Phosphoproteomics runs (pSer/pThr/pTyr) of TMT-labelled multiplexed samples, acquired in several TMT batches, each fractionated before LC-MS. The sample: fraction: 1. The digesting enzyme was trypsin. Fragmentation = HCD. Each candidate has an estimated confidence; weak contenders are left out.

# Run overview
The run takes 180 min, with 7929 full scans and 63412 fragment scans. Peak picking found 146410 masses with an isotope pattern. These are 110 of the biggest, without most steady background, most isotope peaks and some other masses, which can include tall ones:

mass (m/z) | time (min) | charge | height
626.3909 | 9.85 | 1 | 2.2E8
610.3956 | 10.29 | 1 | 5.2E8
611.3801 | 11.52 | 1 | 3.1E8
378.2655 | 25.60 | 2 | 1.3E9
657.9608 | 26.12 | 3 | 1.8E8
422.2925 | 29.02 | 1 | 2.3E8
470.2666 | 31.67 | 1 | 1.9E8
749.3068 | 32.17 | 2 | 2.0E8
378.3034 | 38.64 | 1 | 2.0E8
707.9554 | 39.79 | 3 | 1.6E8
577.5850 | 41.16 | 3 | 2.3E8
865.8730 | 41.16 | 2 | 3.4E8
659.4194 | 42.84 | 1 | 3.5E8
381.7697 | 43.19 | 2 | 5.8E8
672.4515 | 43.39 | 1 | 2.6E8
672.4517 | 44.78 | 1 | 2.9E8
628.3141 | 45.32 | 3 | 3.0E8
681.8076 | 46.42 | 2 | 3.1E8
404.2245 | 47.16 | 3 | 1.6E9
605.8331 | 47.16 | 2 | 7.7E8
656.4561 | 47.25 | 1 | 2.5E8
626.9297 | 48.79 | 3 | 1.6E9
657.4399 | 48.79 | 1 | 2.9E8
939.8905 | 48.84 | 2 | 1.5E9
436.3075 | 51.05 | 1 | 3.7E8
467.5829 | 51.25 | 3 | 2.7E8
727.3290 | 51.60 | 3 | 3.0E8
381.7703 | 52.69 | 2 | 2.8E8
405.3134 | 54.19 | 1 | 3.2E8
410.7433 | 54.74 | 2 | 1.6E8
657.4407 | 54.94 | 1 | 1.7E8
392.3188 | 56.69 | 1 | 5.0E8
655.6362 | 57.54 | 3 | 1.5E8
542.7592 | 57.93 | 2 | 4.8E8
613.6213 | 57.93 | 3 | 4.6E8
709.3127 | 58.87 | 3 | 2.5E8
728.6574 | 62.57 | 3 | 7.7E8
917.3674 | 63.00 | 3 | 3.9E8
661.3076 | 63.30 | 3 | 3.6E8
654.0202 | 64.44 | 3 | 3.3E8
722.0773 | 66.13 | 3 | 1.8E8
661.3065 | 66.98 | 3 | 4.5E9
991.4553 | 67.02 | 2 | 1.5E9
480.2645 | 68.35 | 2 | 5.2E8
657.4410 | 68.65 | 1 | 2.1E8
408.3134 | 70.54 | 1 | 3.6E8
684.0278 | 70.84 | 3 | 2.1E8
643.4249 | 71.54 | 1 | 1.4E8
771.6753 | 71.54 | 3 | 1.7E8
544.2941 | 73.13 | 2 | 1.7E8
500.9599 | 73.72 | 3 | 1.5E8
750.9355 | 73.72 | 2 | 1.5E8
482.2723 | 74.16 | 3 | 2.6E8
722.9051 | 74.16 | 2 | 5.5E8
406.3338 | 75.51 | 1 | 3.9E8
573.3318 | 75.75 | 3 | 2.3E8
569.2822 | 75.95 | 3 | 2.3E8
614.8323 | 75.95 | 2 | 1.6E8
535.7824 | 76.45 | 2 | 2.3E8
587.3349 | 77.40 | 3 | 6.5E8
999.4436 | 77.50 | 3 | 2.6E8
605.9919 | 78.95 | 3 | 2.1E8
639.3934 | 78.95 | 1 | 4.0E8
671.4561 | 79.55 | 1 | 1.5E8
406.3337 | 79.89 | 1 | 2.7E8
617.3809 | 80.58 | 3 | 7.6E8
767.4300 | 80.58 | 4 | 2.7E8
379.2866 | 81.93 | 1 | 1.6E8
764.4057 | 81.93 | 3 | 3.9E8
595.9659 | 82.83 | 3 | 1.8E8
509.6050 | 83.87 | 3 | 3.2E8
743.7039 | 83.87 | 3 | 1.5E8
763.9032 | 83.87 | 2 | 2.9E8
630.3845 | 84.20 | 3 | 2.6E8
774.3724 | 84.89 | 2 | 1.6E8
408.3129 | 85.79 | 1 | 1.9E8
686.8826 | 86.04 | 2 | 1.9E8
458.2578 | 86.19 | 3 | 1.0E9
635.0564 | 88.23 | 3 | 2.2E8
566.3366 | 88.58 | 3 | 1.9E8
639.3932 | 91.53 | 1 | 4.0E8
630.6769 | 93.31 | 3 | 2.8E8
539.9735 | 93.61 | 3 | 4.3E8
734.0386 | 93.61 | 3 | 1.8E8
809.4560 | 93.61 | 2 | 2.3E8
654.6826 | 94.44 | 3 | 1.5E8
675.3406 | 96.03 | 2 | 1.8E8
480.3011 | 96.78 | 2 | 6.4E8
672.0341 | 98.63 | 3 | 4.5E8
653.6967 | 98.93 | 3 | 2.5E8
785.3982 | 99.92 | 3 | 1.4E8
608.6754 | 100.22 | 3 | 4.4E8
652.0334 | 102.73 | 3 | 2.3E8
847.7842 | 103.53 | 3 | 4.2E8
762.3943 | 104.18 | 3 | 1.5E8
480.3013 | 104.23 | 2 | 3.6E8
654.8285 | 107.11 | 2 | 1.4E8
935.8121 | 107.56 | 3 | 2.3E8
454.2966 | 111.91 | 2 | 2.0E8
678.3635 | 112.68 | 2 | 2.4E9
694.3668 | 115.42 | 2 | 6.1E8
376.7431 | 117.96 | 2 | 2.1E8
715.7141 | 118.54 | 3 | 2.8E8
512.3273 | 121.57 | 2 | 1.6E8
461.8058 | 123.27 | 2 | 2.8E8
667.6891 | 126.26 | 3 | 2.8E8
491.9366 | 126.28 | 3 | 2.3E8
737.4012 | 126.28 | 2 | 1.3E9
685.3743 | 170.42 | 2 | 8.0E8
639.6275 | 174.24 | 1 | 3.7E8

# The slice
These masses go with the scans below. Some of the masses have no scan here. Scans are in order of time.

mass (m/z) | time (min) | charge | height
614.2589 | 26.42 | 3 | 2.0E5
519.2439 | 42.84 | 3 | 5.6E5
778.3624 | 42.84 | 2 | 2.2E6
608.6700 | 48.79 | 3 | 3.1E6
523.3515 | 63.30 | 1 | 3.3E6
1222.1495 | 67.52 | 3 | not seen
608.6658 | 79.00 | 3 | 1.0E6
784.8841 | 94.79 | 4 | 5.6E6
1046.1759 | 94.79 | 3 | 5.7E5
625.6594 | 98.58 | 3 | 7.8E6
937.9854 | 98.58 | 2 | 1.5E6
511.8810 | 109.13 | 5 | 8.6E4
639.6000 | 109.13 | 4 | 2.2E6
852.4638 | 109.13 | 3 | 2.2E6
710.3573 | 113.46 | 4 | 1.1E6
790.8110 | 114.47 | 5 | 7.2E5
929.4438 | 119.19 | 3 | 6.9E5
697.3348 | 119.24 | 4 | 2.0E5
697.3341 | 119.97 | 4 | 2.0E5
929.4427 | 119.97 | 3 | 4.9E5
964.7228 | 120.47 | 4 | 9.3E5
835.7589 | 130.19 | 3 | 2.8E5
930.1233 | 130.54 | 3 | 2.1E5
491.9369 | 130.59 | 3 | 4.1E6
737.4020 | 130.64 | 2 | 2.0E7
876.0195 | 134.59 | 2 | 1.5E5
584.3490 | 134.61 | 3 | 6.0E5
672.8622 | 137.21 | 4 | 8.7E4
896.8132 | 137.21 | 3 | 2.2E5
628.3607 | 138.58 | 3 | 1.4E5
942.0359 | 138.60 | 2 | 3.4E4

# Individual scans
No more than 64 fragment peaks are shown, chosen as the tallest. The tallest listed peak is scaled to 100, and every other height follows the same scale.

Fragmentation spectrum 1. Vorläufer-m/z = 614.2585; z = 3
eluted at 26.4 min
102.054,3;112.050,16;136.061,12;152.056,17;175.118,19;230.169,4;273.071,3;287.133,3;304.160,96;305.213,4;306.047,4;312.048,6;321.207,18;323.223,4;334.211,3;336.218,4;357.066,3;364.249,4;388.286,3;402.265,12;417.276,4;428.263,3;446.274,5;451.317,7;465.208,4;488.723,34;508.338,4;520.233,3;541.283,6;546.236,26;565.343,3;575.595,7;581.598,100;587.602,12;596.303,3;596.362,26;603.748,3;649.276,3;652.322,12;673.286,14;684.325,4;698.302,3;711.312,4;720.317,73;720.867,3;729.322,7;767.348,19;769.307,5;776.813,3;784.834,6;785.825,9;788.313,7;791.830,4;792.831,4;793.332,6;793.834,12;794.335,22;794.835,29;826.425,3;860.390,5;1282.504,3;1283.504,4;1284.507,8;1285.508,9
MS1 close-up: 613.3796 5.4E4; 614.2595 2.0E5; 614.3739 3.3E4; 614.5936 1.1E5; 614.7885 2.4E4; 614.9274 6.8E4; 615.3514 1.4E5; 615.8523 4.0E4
Rank 1: [+304.2071]-YS[+79.9663]DDGNRETDER
Estimated probability: 0.99
Peak labels: 581.598 [parent-H3PO4³⁺], 304.160 [y2], 720.317 [b10-H3PO4²⁺], 488.723 [y8²⁺], 546.236 [y9²⁺], 175.118 [y1], 767.348 [b4-H3PO4], 652.322 [b3-H3PO4], 784.834 [b11-H3PO4²⁺], 769.307 [b10²⁺], 305.213 [cleaved tag], 287.133 [y2-NH3], 603.748 [y10²⁺], 520.233 [y4], 102.054 [immonium E], 649.276 [y5]

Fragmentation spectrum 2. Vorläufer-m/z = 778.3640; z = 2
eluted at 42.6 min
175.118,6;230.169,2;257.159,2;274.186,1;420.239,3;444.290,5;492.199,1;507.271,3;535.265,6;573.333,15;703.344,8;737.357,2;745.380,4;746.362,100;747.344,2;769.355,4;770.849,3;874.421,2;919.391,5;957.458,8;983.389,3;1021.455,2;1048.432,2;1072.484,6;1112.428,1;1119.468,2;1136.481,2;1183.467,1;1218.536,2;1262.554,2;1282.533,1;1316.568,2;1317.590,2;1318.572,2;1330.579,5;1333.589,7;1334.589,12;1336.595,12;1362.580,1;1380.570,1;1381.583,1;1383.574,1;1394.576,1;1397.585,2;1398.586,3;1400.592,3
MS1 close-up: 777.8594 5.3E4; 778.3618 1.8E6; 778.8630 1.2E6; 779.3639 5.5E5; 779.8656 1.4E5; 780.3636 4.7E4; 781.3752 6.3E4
Rank 1: [+304.2071]-DDM[+15.9949]EGDEAVVR
Estimated probability: 0.99
Peak labels: 746.362 [parent-CH4SO²⁺], 573.333 [y5], 957.458 [y9-CH4SO], 175.118 [y1], 1072.484 [y10-CH4SO], 535.265 [b2], 919.391 [b6-CH4SO], 444.290 [y4], 769.355 [parent-H2O²⁺], 745.380 [y7], 420.239 [b1], 507.271 [a2], 983.389 [b6], 1021.455 [y9], 1119.468 [b8-CH4SO], 1218.536 [b9-CH4SO], 1048.432 [b7-CH4SO], 874.421 [y8], 747.344 [b4-CH4SO], 1136.481 [y10], 257.159 [y2-NH3], 274.186 [y2], 1183.467 [b8], 1112.428 [b7], 1282.533 [b9]

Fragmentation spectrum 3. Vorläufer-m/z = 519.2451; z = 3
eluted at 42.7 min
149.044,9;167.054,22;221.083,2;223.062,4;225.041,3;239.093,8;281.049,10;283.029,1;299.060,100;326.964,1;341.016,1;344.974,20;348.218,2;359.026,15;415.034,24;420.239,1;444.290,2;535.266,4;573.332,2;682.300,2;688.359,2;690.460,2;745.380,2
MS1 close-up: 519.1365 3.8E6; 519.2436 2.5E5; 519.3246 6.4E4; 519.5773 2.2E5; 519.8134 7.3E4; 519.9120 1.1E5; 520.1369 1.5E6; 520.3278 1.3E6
Same neutral mass as scan 2, in a different charge state and at about the same time. Recurring here: that scan's b1, b2, y4, y5 and y7.
Rank 1: [+304.2071]-DDM[+15.9949]EGDEAVVR
Estimated probability: 0.90
Peak labels: 535.266 [b2], 745.380 [y7], 573.332 [y5], 444.290 [y4], 682.300 [b3], 688.359 [y6], 420.239 [b1]

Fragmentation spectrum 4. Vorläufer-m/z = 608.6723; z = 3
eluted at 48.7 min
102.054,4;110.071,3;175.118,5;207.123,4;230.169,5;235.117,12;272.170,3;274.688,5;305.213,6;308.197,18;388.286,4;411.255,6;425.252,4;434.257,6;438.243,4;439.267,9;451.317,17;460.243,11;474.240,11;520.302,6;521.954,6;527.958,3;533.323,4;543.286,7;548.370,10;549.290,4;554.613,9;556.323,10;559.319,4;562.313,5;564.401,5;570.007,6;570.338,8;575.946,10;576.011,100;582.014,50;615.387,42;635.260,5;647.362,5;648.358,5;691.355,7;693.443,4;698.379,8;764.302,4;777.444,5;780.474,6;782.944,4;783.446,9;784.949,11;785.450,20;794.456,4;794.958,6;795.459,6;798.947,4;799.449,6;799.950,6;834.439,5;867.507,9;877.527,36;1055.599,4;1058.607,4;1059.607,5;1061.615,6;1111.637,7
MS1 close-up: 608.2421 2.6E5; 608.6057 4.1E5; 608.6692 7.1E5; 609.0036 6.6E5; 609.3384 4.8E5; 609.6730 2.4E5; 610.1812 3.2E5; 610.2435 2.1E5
Rank 1: [+304.2071]-RAT[+79.9663]PHPSELK[+304.2071]
Estimated probability: 0.98
Peak labels: 576.011 [parent-H3PO4³⁺], 615.387 [b3-H3PO4], 877.527 [y5], 308.197 [b3-H3PO4²⁺], 451.317 [y1], 235.117 [internal PH], 474.240 [b5²⁺], 556.323 [y7²⁺], 439.267 [y5²⁺], 1111.637 [y7], 780.474 [y4], 305.213 [cleaved tag], 564.401 [y2], 693.443 [y3], 102.054 [immonium E], 207.123 [internal PH-CO], 425.252 [b5-H3PO4²⁺], 110.071 [immonium H]

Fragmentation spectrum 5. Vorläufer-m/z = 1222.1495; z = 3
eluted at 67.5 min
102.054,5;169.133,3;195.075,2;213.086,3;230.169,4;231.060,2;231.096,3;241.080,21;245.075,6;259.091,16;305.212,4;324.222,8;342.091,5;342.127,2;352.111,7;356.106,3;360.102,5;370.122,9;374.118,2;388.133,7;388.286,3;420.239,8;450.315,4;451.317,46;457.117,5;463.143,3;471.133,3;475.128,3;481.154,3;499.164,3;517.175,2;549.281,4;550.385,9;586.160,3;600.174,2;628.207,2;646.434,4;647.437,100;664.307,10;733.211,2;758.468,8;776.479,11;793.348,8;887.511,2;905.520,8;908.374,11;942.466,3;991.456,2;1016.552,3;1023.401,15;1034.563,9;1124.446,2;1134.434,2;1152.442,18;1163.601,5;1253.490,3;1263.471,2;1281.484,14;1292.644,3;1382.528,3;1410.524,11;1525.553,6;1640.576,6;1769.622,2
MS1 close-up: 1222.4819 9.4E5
Rank 1: [+304.2071]-DEDEDDEEEDDEDDDEEEEEEEPVK[+304.2071]
Estimated probability: 0.99
Peak labels: 647.437 [y3], 451.317 [y1], 241.080 [internal EE-H2O], 1152.442 [b7], 259.091 [internal EE], 1023.401 [b6], 1281.484 [b8], 776.479 [y4], 1410.524 [b9], 908.374 [b5], 664.307 [b3], 550.385 [y2], 370.122 [internal EEE-H2O], 1034.563 [y6], 758.468 [y4-H2O], 324.222 [y3²⁺], 793.348 [b4], 420.239 [b1], 905.520 [y5], 388.133 [internal EEE], 1640.576 [b11], 1525.553 [b10], 245.075 [internal ED], 360.102 [internal DED], 102.054 [immonium E], 1163.601 [y7], 342.091 [internal DED-H2O], 305.212 [cleaved tag], 549.281 [b2], 475.128 [internal DEDD], 1253.490 [a8], 1016.552 [y6-H2O], 231.096 [internal EE-CO], 1382.528 [a9], 1292.644 [y8], 356.106 [internal EDE-H2O], 1263.471 [b8-H2O], 887.511 [y5-H2O], 1769.622 [b12], 374.118 [internal EDE], 231.060 [internal DD], 517.175 [internal EEEE], 1134.434 [b7-H2O], 1124.446 [a7]

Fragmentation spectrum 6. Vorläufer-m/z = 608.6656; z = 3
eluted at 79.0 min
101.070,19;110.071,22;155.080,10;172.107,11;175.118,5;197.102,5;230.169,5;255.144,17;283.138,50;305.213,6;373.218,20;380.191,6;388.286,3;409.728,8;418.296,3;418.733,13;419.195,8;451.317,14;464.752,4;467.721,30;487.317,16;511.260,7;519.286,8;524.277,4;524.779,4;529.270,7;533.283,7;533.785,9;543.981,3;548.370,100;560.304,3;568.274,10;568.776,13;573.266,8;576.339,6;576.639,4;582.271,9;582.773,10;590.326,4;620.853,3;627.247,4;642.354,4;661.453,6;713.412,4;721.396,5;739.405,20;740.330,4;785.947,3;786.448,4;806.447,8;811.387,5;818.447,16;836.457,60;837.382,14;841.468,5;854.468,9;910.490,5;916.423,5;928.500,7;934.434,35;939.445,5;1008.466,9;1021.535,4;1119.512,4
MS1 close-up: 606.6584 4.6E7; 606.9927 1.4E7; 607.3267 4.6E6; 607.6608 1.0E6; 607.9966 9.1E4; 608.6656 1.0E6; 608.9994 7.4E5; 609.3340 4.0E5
Rank 1: [+304.2071]-LS[+79.9663]PEQSHIPK[+304.2071]
Estimated probability: 0.98
Peak labels: 548.370 [y2], 110.071 [immonium H], 101.070 [immonium Q], 487.317 [b2-H3PO4], 451.317 [y1], 582.773 [b7²⁺ iso1], 1008.466 [b6-H2O], 533.785 [b7-H3PO4²⁺ iso1], 582.271 [b7²⁺], 573.266 [b7-H2O²⁺], 533.283 [b7-H3PO4²⁺], 928.500 [b6-H3PO4], 661.453 [y3], 305.213 [cleaved tag], 811.387 [b4], 939.445 [b5], 841.468 [b5-H3PO4], 713.412 [b4-H3PO4], 418.296 [b1]

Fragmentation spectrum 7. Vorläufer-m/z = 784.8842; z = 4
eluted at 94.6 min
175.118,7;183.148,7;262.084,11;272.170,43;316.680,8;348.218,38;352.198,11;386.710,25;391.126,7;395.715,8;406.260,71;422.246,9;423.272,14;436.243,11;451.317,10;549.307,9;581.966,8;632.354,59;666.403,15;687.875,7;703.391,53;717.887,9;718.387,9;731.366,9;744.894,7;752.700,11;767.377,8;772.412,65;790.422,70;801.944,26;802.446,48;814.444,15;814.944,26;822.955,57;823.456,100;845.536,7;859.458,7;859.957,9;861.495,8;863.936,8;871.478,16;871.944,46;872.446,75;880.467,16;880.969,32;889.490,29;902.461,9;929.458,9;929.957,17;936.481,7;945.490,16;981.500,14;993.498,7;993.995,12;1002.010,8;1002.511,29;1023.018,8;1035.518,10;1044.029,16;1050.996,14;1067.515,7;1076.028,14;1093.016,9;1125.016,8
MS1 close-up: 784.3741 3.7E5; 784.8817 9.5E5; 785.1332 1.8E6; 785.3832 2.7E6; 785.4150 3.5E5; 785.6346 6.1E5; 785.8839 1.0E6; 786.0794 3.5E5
Rank 1: [+304.2071]-TPEASVM[+15.9949]NEDPISNLC[+57.0215]RPPLRS[+79.9663]PR
Estimated probability: 0.95
Peak labels: 823.456 [y14-H3PO4²⁺ iso1], 872.446 [y14²⁺ iso1], 406.260 [b1], 790.422 [b5], 772.412 [b5-H2O], 632.354 [b3], 822.955 [y14-H3PO4²⁺], 703.391 [b4], 871.944 [y14²⁺], 272.170 [y2], 880.969 [y15-H3PO4²⁺ iso1], 889.490 [b6], 929.957 [y15²⁺ iso1], 871.478 [b6-H2O], 880.467 [y15-H3PO4²⁺], 1050.996 [y17²⁺], 262.084 [internal M[+15.9949]N], 929.458 [y15²⁺], 718.387 [y12-H3PO4²⁺ iso1], 717.887 [y12-H3PO4²⁺], 902.461 [y7], 861.495 [a6], 1002.010 [y17-H3PO4²⁺], 391.126 [internal M[+15.9949]NE], 175.118 [y1]

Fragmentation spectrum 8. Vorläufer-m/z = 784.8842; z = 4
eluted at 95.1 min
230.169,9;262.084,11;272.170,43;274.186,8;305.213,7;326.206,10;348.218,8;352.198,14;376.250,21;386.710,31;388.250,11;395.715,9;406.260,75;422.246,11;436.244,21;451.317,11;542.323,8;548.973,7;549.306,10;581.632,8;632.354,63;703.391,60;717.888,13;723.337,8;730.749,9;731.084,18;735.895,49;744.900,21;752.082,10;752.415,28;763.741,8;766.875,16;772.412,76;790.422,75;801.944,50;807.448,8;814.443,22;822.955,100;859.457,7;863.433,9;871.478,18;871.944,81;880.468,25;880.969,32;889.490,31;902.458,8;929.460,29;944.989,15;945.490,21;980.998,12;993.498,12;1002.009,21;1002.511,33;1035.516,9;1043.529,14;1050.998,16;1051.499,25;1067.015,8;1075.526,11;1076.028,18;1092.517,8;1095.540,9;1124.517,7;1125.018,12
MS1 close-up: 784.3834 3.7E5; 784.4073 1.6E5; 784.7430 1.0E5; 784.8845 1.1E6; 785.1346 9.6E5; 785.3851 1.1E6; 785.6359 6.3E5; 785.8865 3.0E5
Same precursor as scan 7. Recurring here: that scan's b4, b5, b6, y2, y7, y14²⁺, y15²⁺ and y17²⁺.
Rank 1: [+304.2071]-TPEASVM[+15.9949]NEDPISNLC[+57.0215]RPPLRS[+79.9663]PR
Estimated probability: 0.98
Peak labels: 822.955 [y14-H3PO4²⁺], 871.944 [y14²⁺], 772.412 [b5-H2O], 790.422 [b5], 406.260 [b1], 632.354 [b3], 703.391 [b4], 272.170 [y2], 1002.511 [y17-H3PO4²⁺ iso1], 880.969 [y15-H3PO4²⁺ iso1], 889.490 [b6], 929.460 [y15²⁺], 880.468 [y15-H3PO4²⁺], 1051.499 [y17²⁺ iso1], 945.490 [y16-H3PO4²⁺ iso1], 1002.009 [y17-H3PO4²⁺], 1076.028 [y18-H3PO4²⁺ iso1], 871.478 [b6-H2O], 1050.998 [y17²⁺], 766.875 [y12²⁺], 944.989 [y16-H3PO4²⁺], 717.888 [y12-H3PO4²⁺], 1125.018 [y18²⁺ iso1], 1075.526 [y18-H3PO4²⁺], 262.084 [internal M[+15.9949]N], 863.433 [y14-NH3²⁺], 581.632 [y14³⁺], 1092.517 [y18-CH4SO²⁺], 902.458 [y7], 305.213 [cleaved tag], 1124.517 [y18²⁺]

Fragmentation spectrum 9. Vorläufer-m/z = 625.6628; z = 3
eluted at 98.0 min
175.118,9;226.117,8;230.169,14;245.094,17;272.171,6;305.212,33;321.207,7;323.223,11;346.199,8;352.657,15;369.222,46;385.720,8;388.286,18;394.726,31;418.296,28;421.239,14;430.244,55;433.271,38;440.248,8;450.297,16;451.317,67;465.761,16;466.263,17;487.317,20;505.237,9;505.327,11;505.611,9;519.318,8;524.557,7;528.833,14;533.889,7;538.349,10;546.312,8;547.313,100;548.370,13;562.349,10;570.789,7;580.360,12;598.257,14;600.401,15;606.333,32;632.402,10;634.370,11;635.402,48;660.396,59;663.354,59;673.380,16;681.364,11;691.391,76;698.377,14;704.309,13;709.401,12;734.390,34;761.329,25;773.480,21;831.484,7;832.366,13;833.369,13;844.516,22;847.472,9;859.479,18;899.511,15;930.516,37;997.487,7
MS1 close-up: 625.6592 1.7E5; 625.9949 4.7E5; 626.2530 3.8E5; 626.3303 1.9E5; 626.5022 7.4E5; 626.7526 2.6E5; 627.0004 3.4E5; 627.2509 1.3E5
Rank 1: [+304.2071]-LSEGPAALAGPAS[+79.9663]PPR
Estimated probability: 0.90
Peak labels: 691.391 [b4], 663.354 [y7-H3PO4], 369.222 [y3], 930.516 [b7], 734.390 [y8-H3PO4], 305.212 [cleaved tag], 606.333 [y6-H3PO4], 418.296 [b1], 761.329 [y7], 487.317 [b2-H2O], 859.479 [b6], 673.380 [b4-H2O], 352.657 [y6²⁺], 833.369 [y8 iso1], 704.309 [y6], 832.366 [y8], 505.327 [b2], 634.370 [b3], 847.472 [y9-H3PO4], 175.118 [y1], 226.117 [internal GPA], 831.484 [a6], 272.171 [y2]

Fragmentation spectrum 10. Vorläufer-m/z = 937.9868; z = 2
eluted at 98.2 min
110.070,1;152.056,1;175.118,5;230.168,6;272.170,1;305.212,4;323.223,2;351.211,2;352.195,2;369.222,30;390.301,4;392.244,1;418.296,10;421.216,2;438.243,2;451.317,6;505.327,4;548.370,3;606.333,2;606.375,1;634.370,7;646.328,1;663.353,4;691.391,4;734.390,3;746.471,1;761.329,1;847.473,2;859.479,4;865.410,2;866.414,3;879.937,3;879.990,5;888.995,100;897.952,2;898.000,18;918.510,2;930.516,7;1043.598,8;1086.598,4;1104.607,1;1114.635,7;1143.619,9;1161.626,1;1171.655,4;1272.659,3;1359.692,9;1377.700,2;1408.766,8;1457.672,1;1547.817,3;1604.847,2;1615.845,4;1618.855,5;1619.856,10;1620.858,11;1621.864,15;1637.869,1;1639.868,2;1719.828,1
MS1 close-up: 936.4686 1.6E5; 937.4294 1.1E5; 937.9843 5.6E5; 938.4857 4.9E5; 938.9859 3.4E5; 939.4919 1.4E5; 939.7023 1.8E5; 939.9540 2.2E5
Same neutral mass as scan 9, in a different charge state and at about the same time. Shared peaks include scan 9's b3, b4, b6, b7, y1, y2, y3 and y7.
Rank 1: [+304.2071]-LSEGPAALAGPAS[+79.9663]PPR
Estimated probability: 0.99
Peak labels: 888.995 [parent-H3PO4²⁺], 369.222 [y3], 418.296 [b1], 1359.692 [y15-H3PO4], 1143.619 [y13-H3PO4], 1043.598 [b8], 1408.766 [b13-H3PO4], 930.516 [b7], 1114.635 [b9], 634.370 [b3], 175.118 [y1], 859.479 [b6], 691.391 [b4], 390.301 [a1], 663.353 [y7-H3PO4], 305.212 [cleaved tag], 1086.598 [y12-H3PO4], 505.327 [b2], 1171.655 [b10], 734.390 [y8-H3PO4], 1272.659 [y14-H3PO4], 606.333 [y6-H3PO4], 918.510 [y10-H3PO4], 351.211 [y3-H2O], 847.473 [y9-H3PO4], 438.243 [y4-H3PO4], 352.195 [y3-NH3], 761.329 [y7], 272.170 [y2], 606.375 [a3], 1457.672 [y15]

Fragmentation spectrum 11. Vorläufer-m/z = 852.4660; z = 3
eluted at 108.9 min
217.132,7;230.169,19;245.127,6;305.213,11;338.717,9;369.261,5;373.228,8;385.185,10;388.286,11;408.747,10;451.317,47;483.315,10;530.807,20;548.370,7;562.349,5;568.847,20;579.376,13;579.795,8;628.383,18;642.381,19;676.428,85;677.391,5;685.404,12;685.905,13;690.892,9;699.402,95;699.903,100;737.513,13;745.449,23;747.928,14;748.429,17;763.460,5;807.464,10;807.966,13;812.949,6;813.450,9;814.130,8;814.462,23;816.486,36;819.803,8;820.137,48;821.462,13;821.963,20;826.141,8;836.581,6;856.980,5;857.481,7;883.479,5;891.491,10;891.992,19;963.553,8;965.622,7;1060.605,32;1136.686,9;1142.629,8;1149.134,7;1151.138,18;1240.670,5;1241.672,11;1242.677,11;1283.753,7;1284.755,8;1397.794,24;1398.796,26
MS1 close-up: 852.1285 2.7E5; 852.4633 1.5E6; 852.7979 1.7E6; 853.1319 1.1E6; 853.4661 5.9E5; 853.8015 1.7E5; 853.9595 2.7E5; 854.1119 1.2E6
Rank 1: [+304.2071]-K[+304.2071]VEGNFNPFAS[+79.9663]PQK[+304.2071]
Estimated probability: 0.99
Peak labels: 699.903 [b7²⁺ iso1], 699.402 [b7²⁺], 676.428 [y3], 451.317 [y1], 816.486 [y5-H3PO4], 1060.605 [y7-H3PO4], 1398.796 [b7 iso1], 1397.794 [b7], 745.449 [y4-H3PO4], 530.807 [y7-H3PO4²⁺], 568.847 [b5²⁺], 821.963 [b9²⁺ iso1], 642.381 [b6²⁺], 891.992 [b11-H3PO4²⁺ iso1], 748.429 [b8²⁺ iso1], 747.928 [b8²⁺], 579.376 [y2], 821.462 [b9²⁺], 737.513 [b1], 305.213 [cleaved tag], 483.315 [b3²⁺], 408.747 [y5-H3PO4²⁺], 891.491 [b11-H3PO4²⁺], 338.717 [y3²⁺], 690.892 [b7-NH3²⁺], 1136.686 [b5], 813.450 [b9-NH3²⁺ iso1], 819.803 [parent-H3PO4³⁺], 1284.755 [b6 iso1], 579.795 [y7²⁺], 963.553 [y6-H3PO4], 373.228 [y4-H3PO4²⁺], 217.132 [internal PF-CO], 965.622 [b3], 1283.753 [b6], 857.481 [b10²⁺ iso1], 812.949 [b9-NH3²⁺], 245.127 [internal PF], 836.581 [b2], 562.349 [y2-NH3], 856.980 [b10²⁺], 369.261 [b1²⁺]

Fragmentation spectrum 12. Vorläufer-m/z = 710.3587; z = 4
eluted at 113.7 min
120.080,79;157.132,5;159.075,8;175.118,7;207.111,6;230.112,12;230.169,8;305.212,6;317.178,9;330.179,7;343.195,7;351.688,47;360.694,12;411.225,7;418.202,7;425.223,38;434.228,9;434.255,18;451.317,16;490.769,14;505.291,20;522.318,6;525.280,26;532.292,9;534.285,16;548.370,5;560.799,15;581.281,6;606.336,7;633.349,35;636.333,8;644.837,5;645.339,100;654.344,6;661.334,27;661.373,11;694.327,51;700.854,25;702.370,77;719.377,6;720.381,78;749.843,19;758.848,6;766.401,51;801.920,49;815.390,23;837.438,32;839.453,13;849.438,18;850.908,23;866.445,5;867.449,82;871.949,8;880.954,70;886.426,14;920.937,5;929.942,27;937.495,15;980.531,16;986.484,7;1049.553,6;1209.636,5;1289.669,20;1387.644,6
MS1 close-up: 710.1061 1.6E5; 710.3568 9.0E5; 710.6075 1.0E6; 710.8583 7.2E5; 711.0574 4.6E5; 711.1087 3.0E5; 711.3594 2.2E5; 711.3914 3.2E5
Rank 1: [+304.2071]-EAQSFISAAIEPES[+79.9663]GK[+304.2071]SNER
Estimated probability: 0.60
Other candidates: [+304.2071]-EAQSFISAAIEPESGK[+304.2071]S[+79.9663]NER (prob. 0.40)
Peak labels (best match): 645.339 [y9-H3PO4²⁺], 867.449 [b5], 120.080 [immonium F], 720.381 [b4], 702.370 [b4-H2O], 880.954 [y14-H3PO4²⁺], 766.401 [y11-H3PO4²⁺], 694.327 [y9²⁺], 801.920 [y12-H3PO4²⁺], 633.349 [b3], 837.438 [y13-H3PO4²⁺], 929.942 [y14²⁺], 850.908 [y12²⁺], 815.390 [y11²⁺], 505.291 [b2], 1289.669 [y9-H3PO4], 749.843 [y10-H2O²⁺], 849.438 [b5-H2O], 434.255 [b1], 980.531 [b6], 937.495 [y15-H3PO4²⁺], 886.426 [y13²⁺], 839.453 [a5], 230.112 [internal SAA], 532.292 [y7-H3PO4²⁺], 159.075 [internal SA], 418.202 [y3], 986.484 [y15²⁺], 175.118 [y1], 343.195 [internal ISAA], 1049.553 [b7-H2O], 1387.644 [y9], 758.848 [y10²⁺], 305.212 [cleaved tag], 581.281 [y7²⁺], 1209.636 [b9], 920.937 [y14-H2O²⁺]

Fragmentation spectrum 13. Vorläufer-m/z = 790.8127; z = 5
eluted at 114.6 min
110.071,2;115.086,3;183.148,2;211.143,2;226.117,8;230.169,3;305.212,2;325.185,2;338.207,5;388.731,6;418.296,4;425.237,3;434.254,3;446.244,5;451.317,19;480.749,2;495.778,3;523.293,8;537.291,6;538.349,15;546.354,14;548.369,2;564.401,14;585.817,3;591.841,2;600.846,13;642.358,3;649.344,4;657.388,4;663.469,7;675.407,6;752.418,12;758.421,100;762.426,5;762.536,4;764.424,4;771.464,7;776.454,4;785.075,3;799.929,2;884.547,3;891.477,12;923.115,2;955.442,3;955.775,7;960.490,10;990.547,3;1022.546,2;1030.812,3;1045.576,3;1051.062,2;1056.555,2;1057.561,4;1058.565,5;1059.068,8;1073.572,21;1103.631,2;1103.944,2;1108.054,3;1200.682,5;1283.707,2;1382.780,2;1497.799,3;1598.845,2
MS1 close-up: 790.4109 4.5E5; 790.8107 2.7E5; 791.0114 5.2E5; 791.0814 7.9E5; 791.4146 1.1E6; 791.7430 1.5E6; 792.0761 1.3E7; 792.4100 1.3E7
Rank 1: [+304.2071]-IQPQLPDEDGNHS[+79.9663]DK[+304.2071]EDEQPQVVVLK[+304.2071]
Estimated probability: 0.65
Peak labels: 451.317 [y1], 546.354 [b2], 564.401 [y2], 663.469 [y3], 955.775 [b19³⁺ iso1], 771.464 [b4], 418.296 [b1], 762.536 [y4], 884.547 [b5], 955.442 [b19³⁺], 110.071 [immonium H], 305.212 [cleaved tag]

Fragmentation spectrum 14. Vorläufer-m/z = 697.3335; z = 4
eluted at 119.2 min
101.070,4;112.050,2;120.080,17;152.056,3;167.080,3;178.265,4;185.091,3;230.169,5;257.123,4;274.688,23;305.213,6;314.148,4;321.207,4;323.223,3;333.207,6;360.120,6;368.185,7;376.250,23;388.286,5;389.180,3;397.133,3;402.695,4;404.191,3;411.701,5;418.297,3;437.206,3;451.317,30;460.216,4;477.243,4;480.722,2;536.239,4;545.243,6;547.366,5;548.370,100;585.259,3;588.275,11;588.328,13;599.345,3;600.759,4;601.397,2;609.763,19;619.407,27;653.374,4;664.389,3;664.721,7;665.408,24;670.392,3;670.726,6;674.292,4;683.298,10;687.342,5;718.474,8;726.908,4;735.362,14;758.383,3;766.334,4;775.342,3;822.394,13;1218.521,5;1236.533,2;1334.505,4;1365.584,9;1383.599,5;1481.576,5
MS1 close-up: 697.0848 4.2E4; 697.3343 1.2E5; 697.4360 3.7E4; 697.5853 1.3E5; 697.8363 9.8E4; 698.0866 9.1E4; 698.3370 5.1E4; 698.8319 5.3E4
Rank 1: [+304.2071]-APDM[+15.9949]SSS[+79.9663]EEFPSFGAQVAPK[+304.2071]
Estimated probability: 0.50
Other candidates: [+304.2071]-APDM[+15.9949]SS[+79.9663]SEEFPSFGAQVAPK[+304.2071] (prob. 0.45)
Peak labels (best match): 548.370 [y2], 451.317 [y1], 619.407 [y3], 376.250 [b1], 274.688 [y2²⁺], 120.080 [immonium F], 735.362 [b4], 822.394 [b5], 588.328 [b3], 588.275 [internal PSFGAQ], 718.474 [y4], 360.120 [internal PDM[+15.9949]], 305.213 [cleaved tag], 1481.576 [b10], 1383.599 [b10-H3PO4], 460.216 [internal PSFGA], 101.070 [immonium Q], 1334.505 [b9], 257.123 [internal GAQ], 726.908 [y11²⁺], 653.374 [y10²⁺], 167.080 [internal PS-H2O], 389.180 [internal PSFG], 404.191 [internal FGAQ], 185.091 [internal PS], 1236.533 [b9-H3PO4], 601.397 [y3-H2O]

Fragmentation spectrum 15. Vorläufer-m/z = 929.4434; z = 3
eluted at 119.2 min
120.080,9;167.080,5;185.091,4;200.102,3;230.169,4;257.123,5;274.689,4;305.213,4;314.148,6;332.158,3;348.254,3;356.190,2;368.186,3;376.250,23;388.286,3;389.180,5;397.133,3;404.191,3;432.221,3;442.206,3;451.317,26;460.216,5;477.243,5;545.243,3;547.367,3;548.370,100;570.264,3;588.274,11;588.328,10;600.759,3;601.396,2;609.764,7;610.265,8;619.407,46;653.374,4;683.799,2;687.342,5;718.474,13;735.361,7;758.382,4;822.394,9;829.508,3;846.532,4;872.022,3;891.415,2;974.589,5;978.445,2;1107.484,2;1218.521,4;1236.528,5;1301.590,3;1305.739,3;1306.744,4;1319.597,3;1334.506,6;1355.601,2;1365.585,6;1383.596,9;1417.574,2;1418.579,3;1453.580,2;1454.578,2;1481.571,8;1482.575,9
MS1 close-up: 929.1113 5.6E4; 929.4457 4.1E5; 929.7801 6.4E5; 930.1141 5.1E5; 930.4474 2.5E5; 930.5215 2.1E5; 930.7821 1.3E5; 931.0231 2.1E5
Rank 1: [+304.2071]-APDM[+15.9949]SS[+79.9663]SEEFPSFGAQVAPK[+304.2071]
Estimated probability: 0.60
Other candidates: [+304.2071]-APDM[+15.9949]SSS[+79.9663]EEFPSFGAQVAPK[+304.2071] (prob. 0.35)
Peak labels (best match): 548.370 [y2], 619.407 [y3], 451.317 [y1], 376.250 [b1], 718.474 [y4], 588.274 [internal PSFGAQ], 588.328 [b3], 822.394 [b5], 1482.575 [b10 iso1], 120.080 [immonium F], 1383.596 [b10-H3PO4], 1481.571 [b10], 735.361 [b4], 314.148 [internal FPS-H2O], 1334.506 [b9], 460.216 [internal PSFGA], 1236.528 [b9-H3PO4], 389.180 [internal PSFG], 974.589 [y7], 167.080 [internal PS-H2O], 257.123 [internal GAQ], 846.532 [y5], 185.091 [internal PS], 274.689 [y2²⁺], 1306.744 [y10 iso1], 305.213 [cleaved tag], 653.374 [y10²⁺], 332.158 [internal FPS], 348.254 [a1], 829.508 [y5-NH3], 404.191 [internal FGAQ], 1418.579 [b10-CH4SO iso1], 200.102 [internal AQ], 1305.739 [y10], 978.445 [b7-H3PO4], 891.415 [b6-H3PO4], 1107.484 [b8-H3PO4], 601.396 [y3-H2O], 1454.578 [a10 iso1], 356.190 [internal GAQV], 1417.574 [b10-CH4SO], 1453.580 [a10]

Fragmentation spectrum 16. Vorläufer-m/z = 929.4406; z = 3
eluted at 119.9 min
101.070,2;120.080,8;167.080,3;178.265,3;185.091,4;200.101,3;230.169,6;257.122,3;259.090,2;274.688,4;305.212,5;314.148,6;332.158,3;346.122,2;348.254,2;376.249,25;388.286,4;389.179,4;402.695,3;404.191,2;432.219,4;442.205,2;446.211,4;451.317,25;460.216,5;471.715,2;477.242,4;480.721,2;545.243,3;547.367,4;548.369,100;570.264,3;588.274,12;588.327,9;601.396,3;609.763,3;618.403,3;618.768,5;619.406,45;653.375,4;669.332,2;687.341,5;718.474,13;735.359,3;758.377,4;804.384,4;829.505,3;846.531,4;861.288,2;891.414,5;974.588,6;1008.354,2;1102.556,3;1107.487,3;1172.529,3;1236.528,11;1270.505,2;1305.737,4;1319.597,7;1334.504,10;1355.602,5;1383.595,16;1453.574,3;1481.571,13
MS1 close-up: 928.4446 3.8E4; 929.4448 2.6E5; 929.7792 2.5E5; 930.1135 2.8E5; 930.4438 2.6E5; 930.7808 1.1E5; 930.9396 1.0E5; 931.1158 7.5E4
Rank 1: [+304.2071]-APDM[+15.9949]S[+79.9663]SSEEFPSFGAQVAPK[+304.2071]
Estimated probability: 0.90
Other candidates: [+304.2071]-APDM[+15.9949]SS[+79.9663]SEEFPSFGAQVAPK[+304.2071] (prob. 0.10)
Peak labels (best match): 548.369 [y2], 619.406 [y3], 376.249 [b1], 451.317 [y1], 1383.595 [b10-H3PO4], 718.474 [y4], 1481.571 [b10], 588.274 [internal PSFGAQ], 1236.528 [b9-H3PO4], 1334.504 [b9], 588.327 [b3], 120.080 [immonium F], 314.148 [internal FPS-H2O], 974.588 [y7], 891.414 [b6-H3PO4], 460.216 [internal PSFGA], 305.212 [cleaved tag], 274.688 [y2²⁺], 804.384 [b5-H3PO4], 1305.737 [y10], 389.179 [internal PSFG], 846.531 [y5], 185.091 [internal PS], 653.375 [y10²⁺], 601.396 [y3-H2O], 257.122 [internal GAQ], 735.359 [b4], 1453.574 [a10], 200.101 [internal AQ], 167.080 [internal PS-H2O], 1107.487 [b8-H3PO4], 829.505 [y5-NH3], 332.158 [internal FPS], 348.254 [a1], 1270.505 [b9-CH4SO], 346.122 [internal SEE], 404.191 [internal FGAQ], 259.090 [internal EE], 101.070 [immonium Q]

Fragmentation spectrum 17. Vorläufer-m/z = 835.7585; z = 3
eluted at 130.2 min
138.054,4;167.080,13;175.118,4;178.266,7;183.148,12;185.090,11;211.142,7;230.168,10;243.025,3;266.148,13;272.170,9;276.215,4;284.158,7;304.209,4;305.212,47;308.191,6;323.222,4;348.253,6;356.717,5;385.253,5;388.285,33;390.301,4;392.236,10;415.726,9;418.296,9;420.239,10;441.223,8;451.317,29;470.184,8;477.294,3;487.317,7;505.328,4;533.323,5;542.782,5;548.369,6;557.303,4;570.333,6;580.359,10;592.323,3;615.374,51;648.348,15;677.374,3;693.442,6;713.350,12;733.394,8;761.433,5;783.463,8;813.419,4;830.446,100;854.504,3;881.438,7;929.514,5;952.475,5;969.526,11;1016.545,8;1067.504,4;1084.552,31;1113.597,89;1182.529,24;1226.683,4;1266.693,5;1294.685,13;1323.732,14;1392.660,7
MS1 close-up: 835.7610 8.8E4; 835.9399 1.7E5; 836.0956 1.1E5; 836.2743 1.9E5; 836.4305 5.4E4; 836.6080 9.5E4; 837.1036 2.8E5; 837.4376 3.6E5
Rank 1: [+304.2071]-IS[+79.9663]QPAADDPLPSVPYGQLPR
Estimated probability: 0.95
Peak labels: 830.446 [y7], 1113.597 [y10], 615.374 [b3-H3PO4], 305.212 [cleaved tag], 1084.552 [b8-H3PO4], 1182.529 [b8], 1323.732 [y12], 167.080 [internal PS-H2O], 266.148 [internal PSV-H2O], 1294.685 [b10-H3PO4], 713.350 [b3], 183.148 [internal PL-CO], 185.090 [internal PS], 969.526 [b7-H3PO4], 418.296 [b1], 415.726 [y7²⁺], 272.170 [y2], 470.184 [internal PAADD], 783.463 [b5-H3PO4], 1016.545 [y9], 733.394 [y6], 881.438 [b5], 284.158 [internal PSV], 487.317 [b2-H3PO4], 211.142 [internal PL], 1392.660 [b10], 570.333 [y5], 952.475 [b6], 385.253 [y3], 929.514 [y8], 813.419 [y7-NH3], 557.303 [y10²⁺], 390.301 [a1], 1067.504 [b7], 1226.683 [y11], 175.118 [y1], 854.504 [b6-H3PO4]

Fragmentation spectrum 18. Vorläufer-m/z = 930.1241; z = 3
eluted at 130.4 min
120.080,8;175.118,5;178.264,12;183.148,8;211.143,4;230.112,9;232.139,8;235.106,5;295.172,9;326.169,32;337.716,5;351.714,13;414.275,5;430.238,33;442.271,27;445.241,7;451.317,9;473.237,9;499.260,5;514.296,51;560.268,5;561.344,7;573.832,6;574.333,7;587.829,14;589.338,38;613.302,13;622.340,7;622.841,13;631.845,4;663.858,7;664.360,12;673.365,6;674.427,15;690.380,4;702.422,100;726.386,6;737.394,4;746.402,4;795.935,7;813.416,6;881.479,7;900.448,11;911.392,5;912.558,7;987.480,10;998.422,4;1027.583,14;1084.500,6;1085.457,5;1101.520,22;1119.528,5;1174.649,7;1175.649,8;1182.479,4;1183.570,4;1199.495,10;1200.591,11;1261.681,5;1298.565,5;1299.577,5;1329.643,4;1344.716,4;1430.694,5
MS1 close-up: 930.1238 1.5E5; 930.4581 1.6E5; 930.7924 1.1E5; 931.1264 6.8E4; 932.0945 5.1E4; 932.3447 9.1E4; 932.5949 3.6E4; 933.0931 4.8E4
Rank 1: [+304.2071]-HFLPLDFSTQVNSSSLNS[+79.9663]PTGR
Estimated probability: 0.99
Peak labels: 702.422 [b3], 514.296 [b6²⁺], 589.338 [b2], 430.238 [y4], 326.169 [internal PLD], 442.271 [b1], 1101.520 [y11-H3PO4], 674.427 [a3], 587.829 [b7²⁺], 1027.583 [b6], 613.302 [y6-H3PO4], 351.714 [b3²⁺], 1200.591 [y12-H3PO4], 900.448 [y9-H3PO4], 987.480 [y10-H3PO4], 1199.495 [y11], 473.237 [internal PLDF], 295.172 [b2²⁺], 230.112 [internal TQ], 232.139 [y2], 120.080 [immonium F], 183.148 [internal LP-CO], 1175.649 [b7 iso1], 912.558 [b5], 622.340 [b8-H2O²⁺], 561.344 [a2], 1174.649 [b7], 813.416 [y8-H3PO4], 726.386 [y7-H3PO4], 1085.457 [y10], 175.118 [y1], 499.260 [y5-H3PO4], 1299.577 [y12 iso1], 1298.565 [y12], 235.106 [internal FS], 911.392 [y8], 1261.681 [b8], 414.275 [a1], 560.268 [internal PLDFS], 1344.716 [b9-H2O], 211.143 [internal LP], 1182.479 [y11-NH3], 998.422 [y9]

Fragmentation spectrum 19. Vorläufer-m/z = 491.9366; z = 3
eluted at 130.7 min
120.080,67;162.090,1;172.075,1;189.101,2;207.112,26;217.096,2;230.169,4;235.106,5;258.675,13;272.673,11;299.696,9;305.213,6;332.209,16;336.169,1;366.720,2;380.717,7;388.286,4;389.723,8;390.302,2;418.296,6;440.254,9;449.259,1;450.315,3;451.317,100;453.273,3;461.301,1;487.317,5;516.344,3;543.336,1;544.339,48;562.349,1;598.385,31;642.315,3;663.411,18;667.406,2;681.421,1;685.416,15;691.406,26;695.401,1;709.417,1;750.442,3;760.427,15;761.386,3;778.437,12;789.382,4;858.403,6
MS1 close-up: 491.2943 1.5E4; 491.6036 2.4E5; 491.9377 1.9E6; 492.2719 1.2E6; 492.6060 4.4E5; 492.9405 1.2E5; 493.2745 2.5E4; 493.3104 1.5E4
Rank 1: [+304.2071]-LS[+79.9663]GFSFK[+304.2071]
Estimated probability: 0.99
Peak labels: 451.317 [y1], 120.080 [immonium F], 544.339 [b3-H3PO4], 598.385 [y2], 207.112 [internal FS-CO], 691.406 [b4-H3PO4], 685.416 [y3], 778.437 [b5-H3PO4], 299.696 [y2²⁺], 305.213 [cleaved tag], 418.296 [b1], 858.403 [b5-H2O], 487.317 [b2-H3PO4], 235.106 [internal FS], 789.382 [b4], 761.386 [a4], 642.315 [b3], 667.406 [y3-H2O], 390.302 [a1], 217.096 [internal FS-H2O]

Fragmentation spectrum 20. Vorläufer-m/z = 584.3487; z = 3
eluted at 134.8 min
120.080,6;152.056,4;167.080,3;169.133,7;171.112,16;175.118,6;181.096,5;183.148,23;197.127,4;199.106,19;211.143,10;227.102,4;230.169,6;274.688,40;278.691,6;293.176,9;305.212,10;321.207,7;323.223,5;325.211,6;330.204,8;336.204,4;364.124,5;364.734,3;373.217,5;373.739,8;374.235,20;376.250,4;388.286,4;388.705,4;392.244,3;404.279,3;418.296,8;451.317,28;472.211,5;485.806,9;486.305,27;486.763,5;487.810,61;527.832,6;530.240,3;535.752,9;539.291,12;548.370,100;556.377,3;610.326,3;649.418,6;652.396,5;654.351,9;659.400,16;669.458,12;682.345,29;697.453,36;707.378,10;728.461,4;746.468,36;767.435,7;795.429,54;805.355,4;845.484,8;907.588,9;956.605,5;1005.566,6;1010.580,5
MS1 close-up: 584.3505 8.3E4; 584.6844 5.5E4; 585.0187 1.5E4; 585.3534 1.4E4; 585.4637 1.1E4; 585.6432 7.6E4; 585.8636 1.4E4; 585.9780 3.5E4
Rank 1: [+304.2071]-S[+79.9663]PLLPLPTPK[+304.2071]
Estimated probability: 0.98
Peak labels: 548.370 [y2], 795.429 [b4], 274.688 [y2²⁺], 746.468 [y4], 697.453 [b4-H3PO4], 682.345 [b3], 451.317 [y1], 183.148 [internal PL-CO], 199.106 [internal PT], 171.112 [internal PT-CO], 211.143 [internal PL], 305.212 [cleaved tag], 907.588 [b6-H3PO4], 654.351 [a3], 373.739 [y4²⁺], 767.435 [a4], 325.211 [y3²⁺], 1005.566 [b6], 649.418 [y3], 472.211 [b1], 956.605 [y6], 181.096 [internal PT-H2O], 728.461 [y4-H2O], 364.734 [y4-H2O²⁺]

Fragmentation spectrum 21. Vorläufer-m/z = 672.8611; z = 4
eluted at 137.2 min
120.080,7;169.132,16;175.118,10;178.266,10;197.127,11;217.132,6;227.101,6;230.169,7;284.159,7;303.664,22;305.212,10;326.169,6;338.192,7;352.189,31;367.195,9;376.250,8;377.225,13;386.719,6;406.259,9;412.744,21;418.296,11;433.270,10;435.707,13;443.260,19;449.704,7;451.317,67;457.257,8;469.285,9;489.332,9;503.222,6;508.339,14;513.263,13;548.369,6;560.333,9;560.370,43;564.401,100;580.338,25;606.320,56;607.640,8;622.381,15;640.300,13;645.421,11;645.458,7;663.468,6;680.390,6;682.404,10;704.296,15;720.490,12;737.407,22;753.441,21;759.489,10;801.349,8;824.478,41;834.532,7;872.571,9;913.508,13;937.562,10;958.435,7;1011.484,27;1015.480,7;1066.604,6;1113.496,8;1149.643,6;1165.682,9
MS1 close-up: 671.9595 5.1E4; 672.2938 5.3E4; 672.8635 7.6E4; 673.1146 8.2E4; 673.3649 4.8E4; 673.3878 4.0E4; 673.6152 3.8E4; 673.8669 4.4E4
Rank 1: [+304.2071]-AM[+15.9949]T[+79.9663]PPLPVSTQPFSNGVLK[+304.2071]
Estimated probability: 0.98
Peak labels: 564.401 [y2], 451.317 [y1], 606.320 [b3-H3PO4], 1011.484 [b6], 704.296 [b3], 913.508 [b6-H3PO4], 640.300 [b3-CH4SO], 513.263 [internal PVSTQ], 720.490 [y4], 305.212 [cleaved tag], 1165.682 [y8], 801.349 [b4], 376.250 [b1], 284.159 [internal PVS], 120.080 [immonium F], 834.532 [y5], 645.458 [y3-H2O], 663.468 [y3], 503.222 [internal PFSNG]

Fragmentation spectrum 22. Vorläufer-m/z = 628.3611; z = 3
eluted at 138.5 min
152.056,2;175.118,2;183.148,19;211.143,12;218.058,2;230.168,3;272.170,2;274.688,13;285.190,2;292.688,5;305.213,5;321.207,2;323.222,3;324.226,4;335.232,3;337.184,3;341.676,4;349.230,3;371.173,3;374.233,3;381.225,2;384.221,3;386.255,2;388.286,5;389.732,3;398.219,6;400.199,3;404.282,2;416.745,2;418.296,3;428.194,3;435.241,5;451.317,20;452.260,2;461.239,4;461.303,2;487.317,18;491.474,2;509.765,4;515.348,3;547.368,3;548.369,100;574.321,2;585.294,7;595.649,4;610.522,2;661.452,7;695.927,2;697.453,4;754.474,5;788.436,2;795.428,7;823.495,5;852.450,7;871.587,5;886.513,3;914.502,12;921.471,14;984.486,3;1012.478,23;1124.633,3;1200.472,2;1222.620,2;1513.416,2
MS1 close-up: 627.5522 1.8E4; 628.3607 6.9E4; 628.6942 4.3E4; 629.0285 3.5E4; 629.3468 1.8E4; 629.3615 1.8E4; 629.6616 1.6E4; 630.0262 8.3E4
Rank 1: [+304.2071]-S[+79.9663]IPLGC[+57.0215]PLLPK[+304.2071]
Estimated probability: 0.99
Peak labels: 548.369 [y2], 1012.478 [b6], 451.317 [y1], 183.148 [internal IP-CO], 487.317 [b2-H3PO4], 274.688 [y2²⁺], 914.502 [b6-H3PO4], 211.143 [internal IP], 585.294 [b2], 661.452 [y3], 795.428 [b4], 852.450 [b5], 754.474 [b5-H3PO4], 305.213 [cleaved tag], 871.587 [y5], 324.226 [internal IPL], 697.453 [b4-H3PO4], 428.194 [internal PLGC[+57.0215]], 984.486 [a6], 1124.633 [b8-H3PO4], 371.173 [internal C[+57.0215]PL], 218.058 [internal GC[+57.0215]], 1222.620 [b8]

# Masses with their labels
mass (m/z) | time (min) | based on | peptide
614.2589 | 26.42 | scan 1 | [+304.2071]-YS[+79.9663]DDGNRETDER
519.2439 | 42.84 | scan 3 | [+304.2071]-DDM[+15.9949]EGDEAVVR
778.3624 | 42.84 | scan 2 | [+304.2071]-DDM[+15.9949]EGDEAVVR
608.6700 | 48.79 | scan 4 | [+304.2071]-RAT[+79.9663]PHPSELK[+304.2071]
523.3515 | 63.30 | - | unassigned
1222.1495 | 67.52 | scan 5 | [+304.2071]-DEDEDDEEEDDEDDDEEEEEEEPVK[+304.2071]
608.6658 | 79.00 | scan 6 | [+304.2071]-LS[+79.9663]PEQSHIPK[+304.2071]
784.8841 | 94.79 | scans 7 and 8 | [+304.2071]-TPEASVM[+15.9949]NEDPISNLC[+57.0215]RPPLRS[+79.9663]PR
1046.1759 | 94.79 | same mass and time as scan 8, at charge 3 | [+304.2071]-TPEASVM[+15.9949]NEDPISNLC[+57.0215]RPPLRS[+79.9663]PR
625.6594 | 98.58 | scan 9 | [+304.2071]-LSEGPAALAGPAS[+79.9663]PPR
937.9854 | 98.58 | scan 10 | [+304.2071]-LSEGPAALAGPAS[+79.9663]PPR
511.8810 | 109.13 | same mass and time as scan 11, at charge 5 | [+304.2071]-K[+304.2071]VEGNFNPFAS[+79.9663]PQK[+304.2071]
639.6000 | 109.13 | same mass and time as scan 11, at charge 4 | [+304.2071]-K[+304.2071]VEGNFNPFAS[+79.9663]PQK[+304.2071]
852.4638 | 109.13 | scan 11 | [+304.2071]-K[+304.2071]VEGNFNPFAS[+79.9663]PQK[+304.2071]
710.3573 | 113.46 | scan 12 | [+304.2071]-EAQSFISAAIEPES[+79.9663]GK[+304.2071]SNER (site uncertain)
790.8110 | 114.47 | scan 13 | [+304.2071]-IQPQLPDEDGNHS[+79.9663]DK[+304.2071]EDEQPQVVVLK[+304.2071] (uncertain)
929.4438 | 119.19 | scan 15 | [+304.2071]-APDM[+15.9949]SS[+79.9663]SEEFPSFGAQVAPK[+304.2071] (site uncertain)
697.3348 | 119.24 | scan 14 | [+304.2071]-APDM[+15.9949]SSS[+79.9663]EEFPSFGAQVAPK[+304.2071] (site uncertain)
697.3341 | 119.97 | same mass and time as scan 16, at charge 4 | [+304.2071]-APDM[+15.9949]S[+79.9663]SSEEFPSFGAQVAPK[+304.2071] (site uncertain)
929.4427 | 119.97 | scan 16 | [+304.2071]-APDM[+15.9949]S[+79.9663]SSEEFPSFGAQVAPK[+304.2071] (site uncertain)
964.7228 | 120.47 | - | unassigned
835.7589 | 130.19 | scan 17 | [+304.2071]-IS[+79.9663]QPAADDPLPSVPYGQLPR
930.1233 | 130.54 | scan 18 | [+304.2071]-HFLPLDFSTQVNSSSLNS[+79.9663]PTGR
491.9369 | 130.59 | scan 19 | [+304.2071]-LS[+79.9663]GFSFK[+304.2071]
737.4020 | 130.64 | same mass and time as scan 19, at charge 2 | [+304.2071]-LS[+79.9663]GFSFK[+304.2071]
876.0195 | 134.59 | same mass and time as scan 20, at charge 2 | [+304.2071]-S[+79.9663]PLLPLPTPK[+304.2071]
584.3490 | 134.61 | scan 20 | [+304.2071]-S[+79.9663]PLLPLPTPK[+304.2071]
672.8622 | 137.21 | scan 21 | [+304.2071]-AM[+15.9949]T[+79.9663]PPLPVSTQPFSNGVLK[+304.2071]
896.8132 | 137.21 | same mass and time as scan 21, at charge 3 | [+304.2071]-AM[+15.9949]T[+79.9663]PPLPVSTQPFSNGVLK[+304.2071]
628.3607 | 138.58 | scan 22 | [+304.2071]-S[+79.9663]IPLGC[+57.0215]PLLPK[+304.2071]
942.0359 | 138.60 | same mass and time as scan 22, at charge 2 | [+304.2071]-S[+79.9663]IPLGC[+57.0215]PLLPK[+304.2071]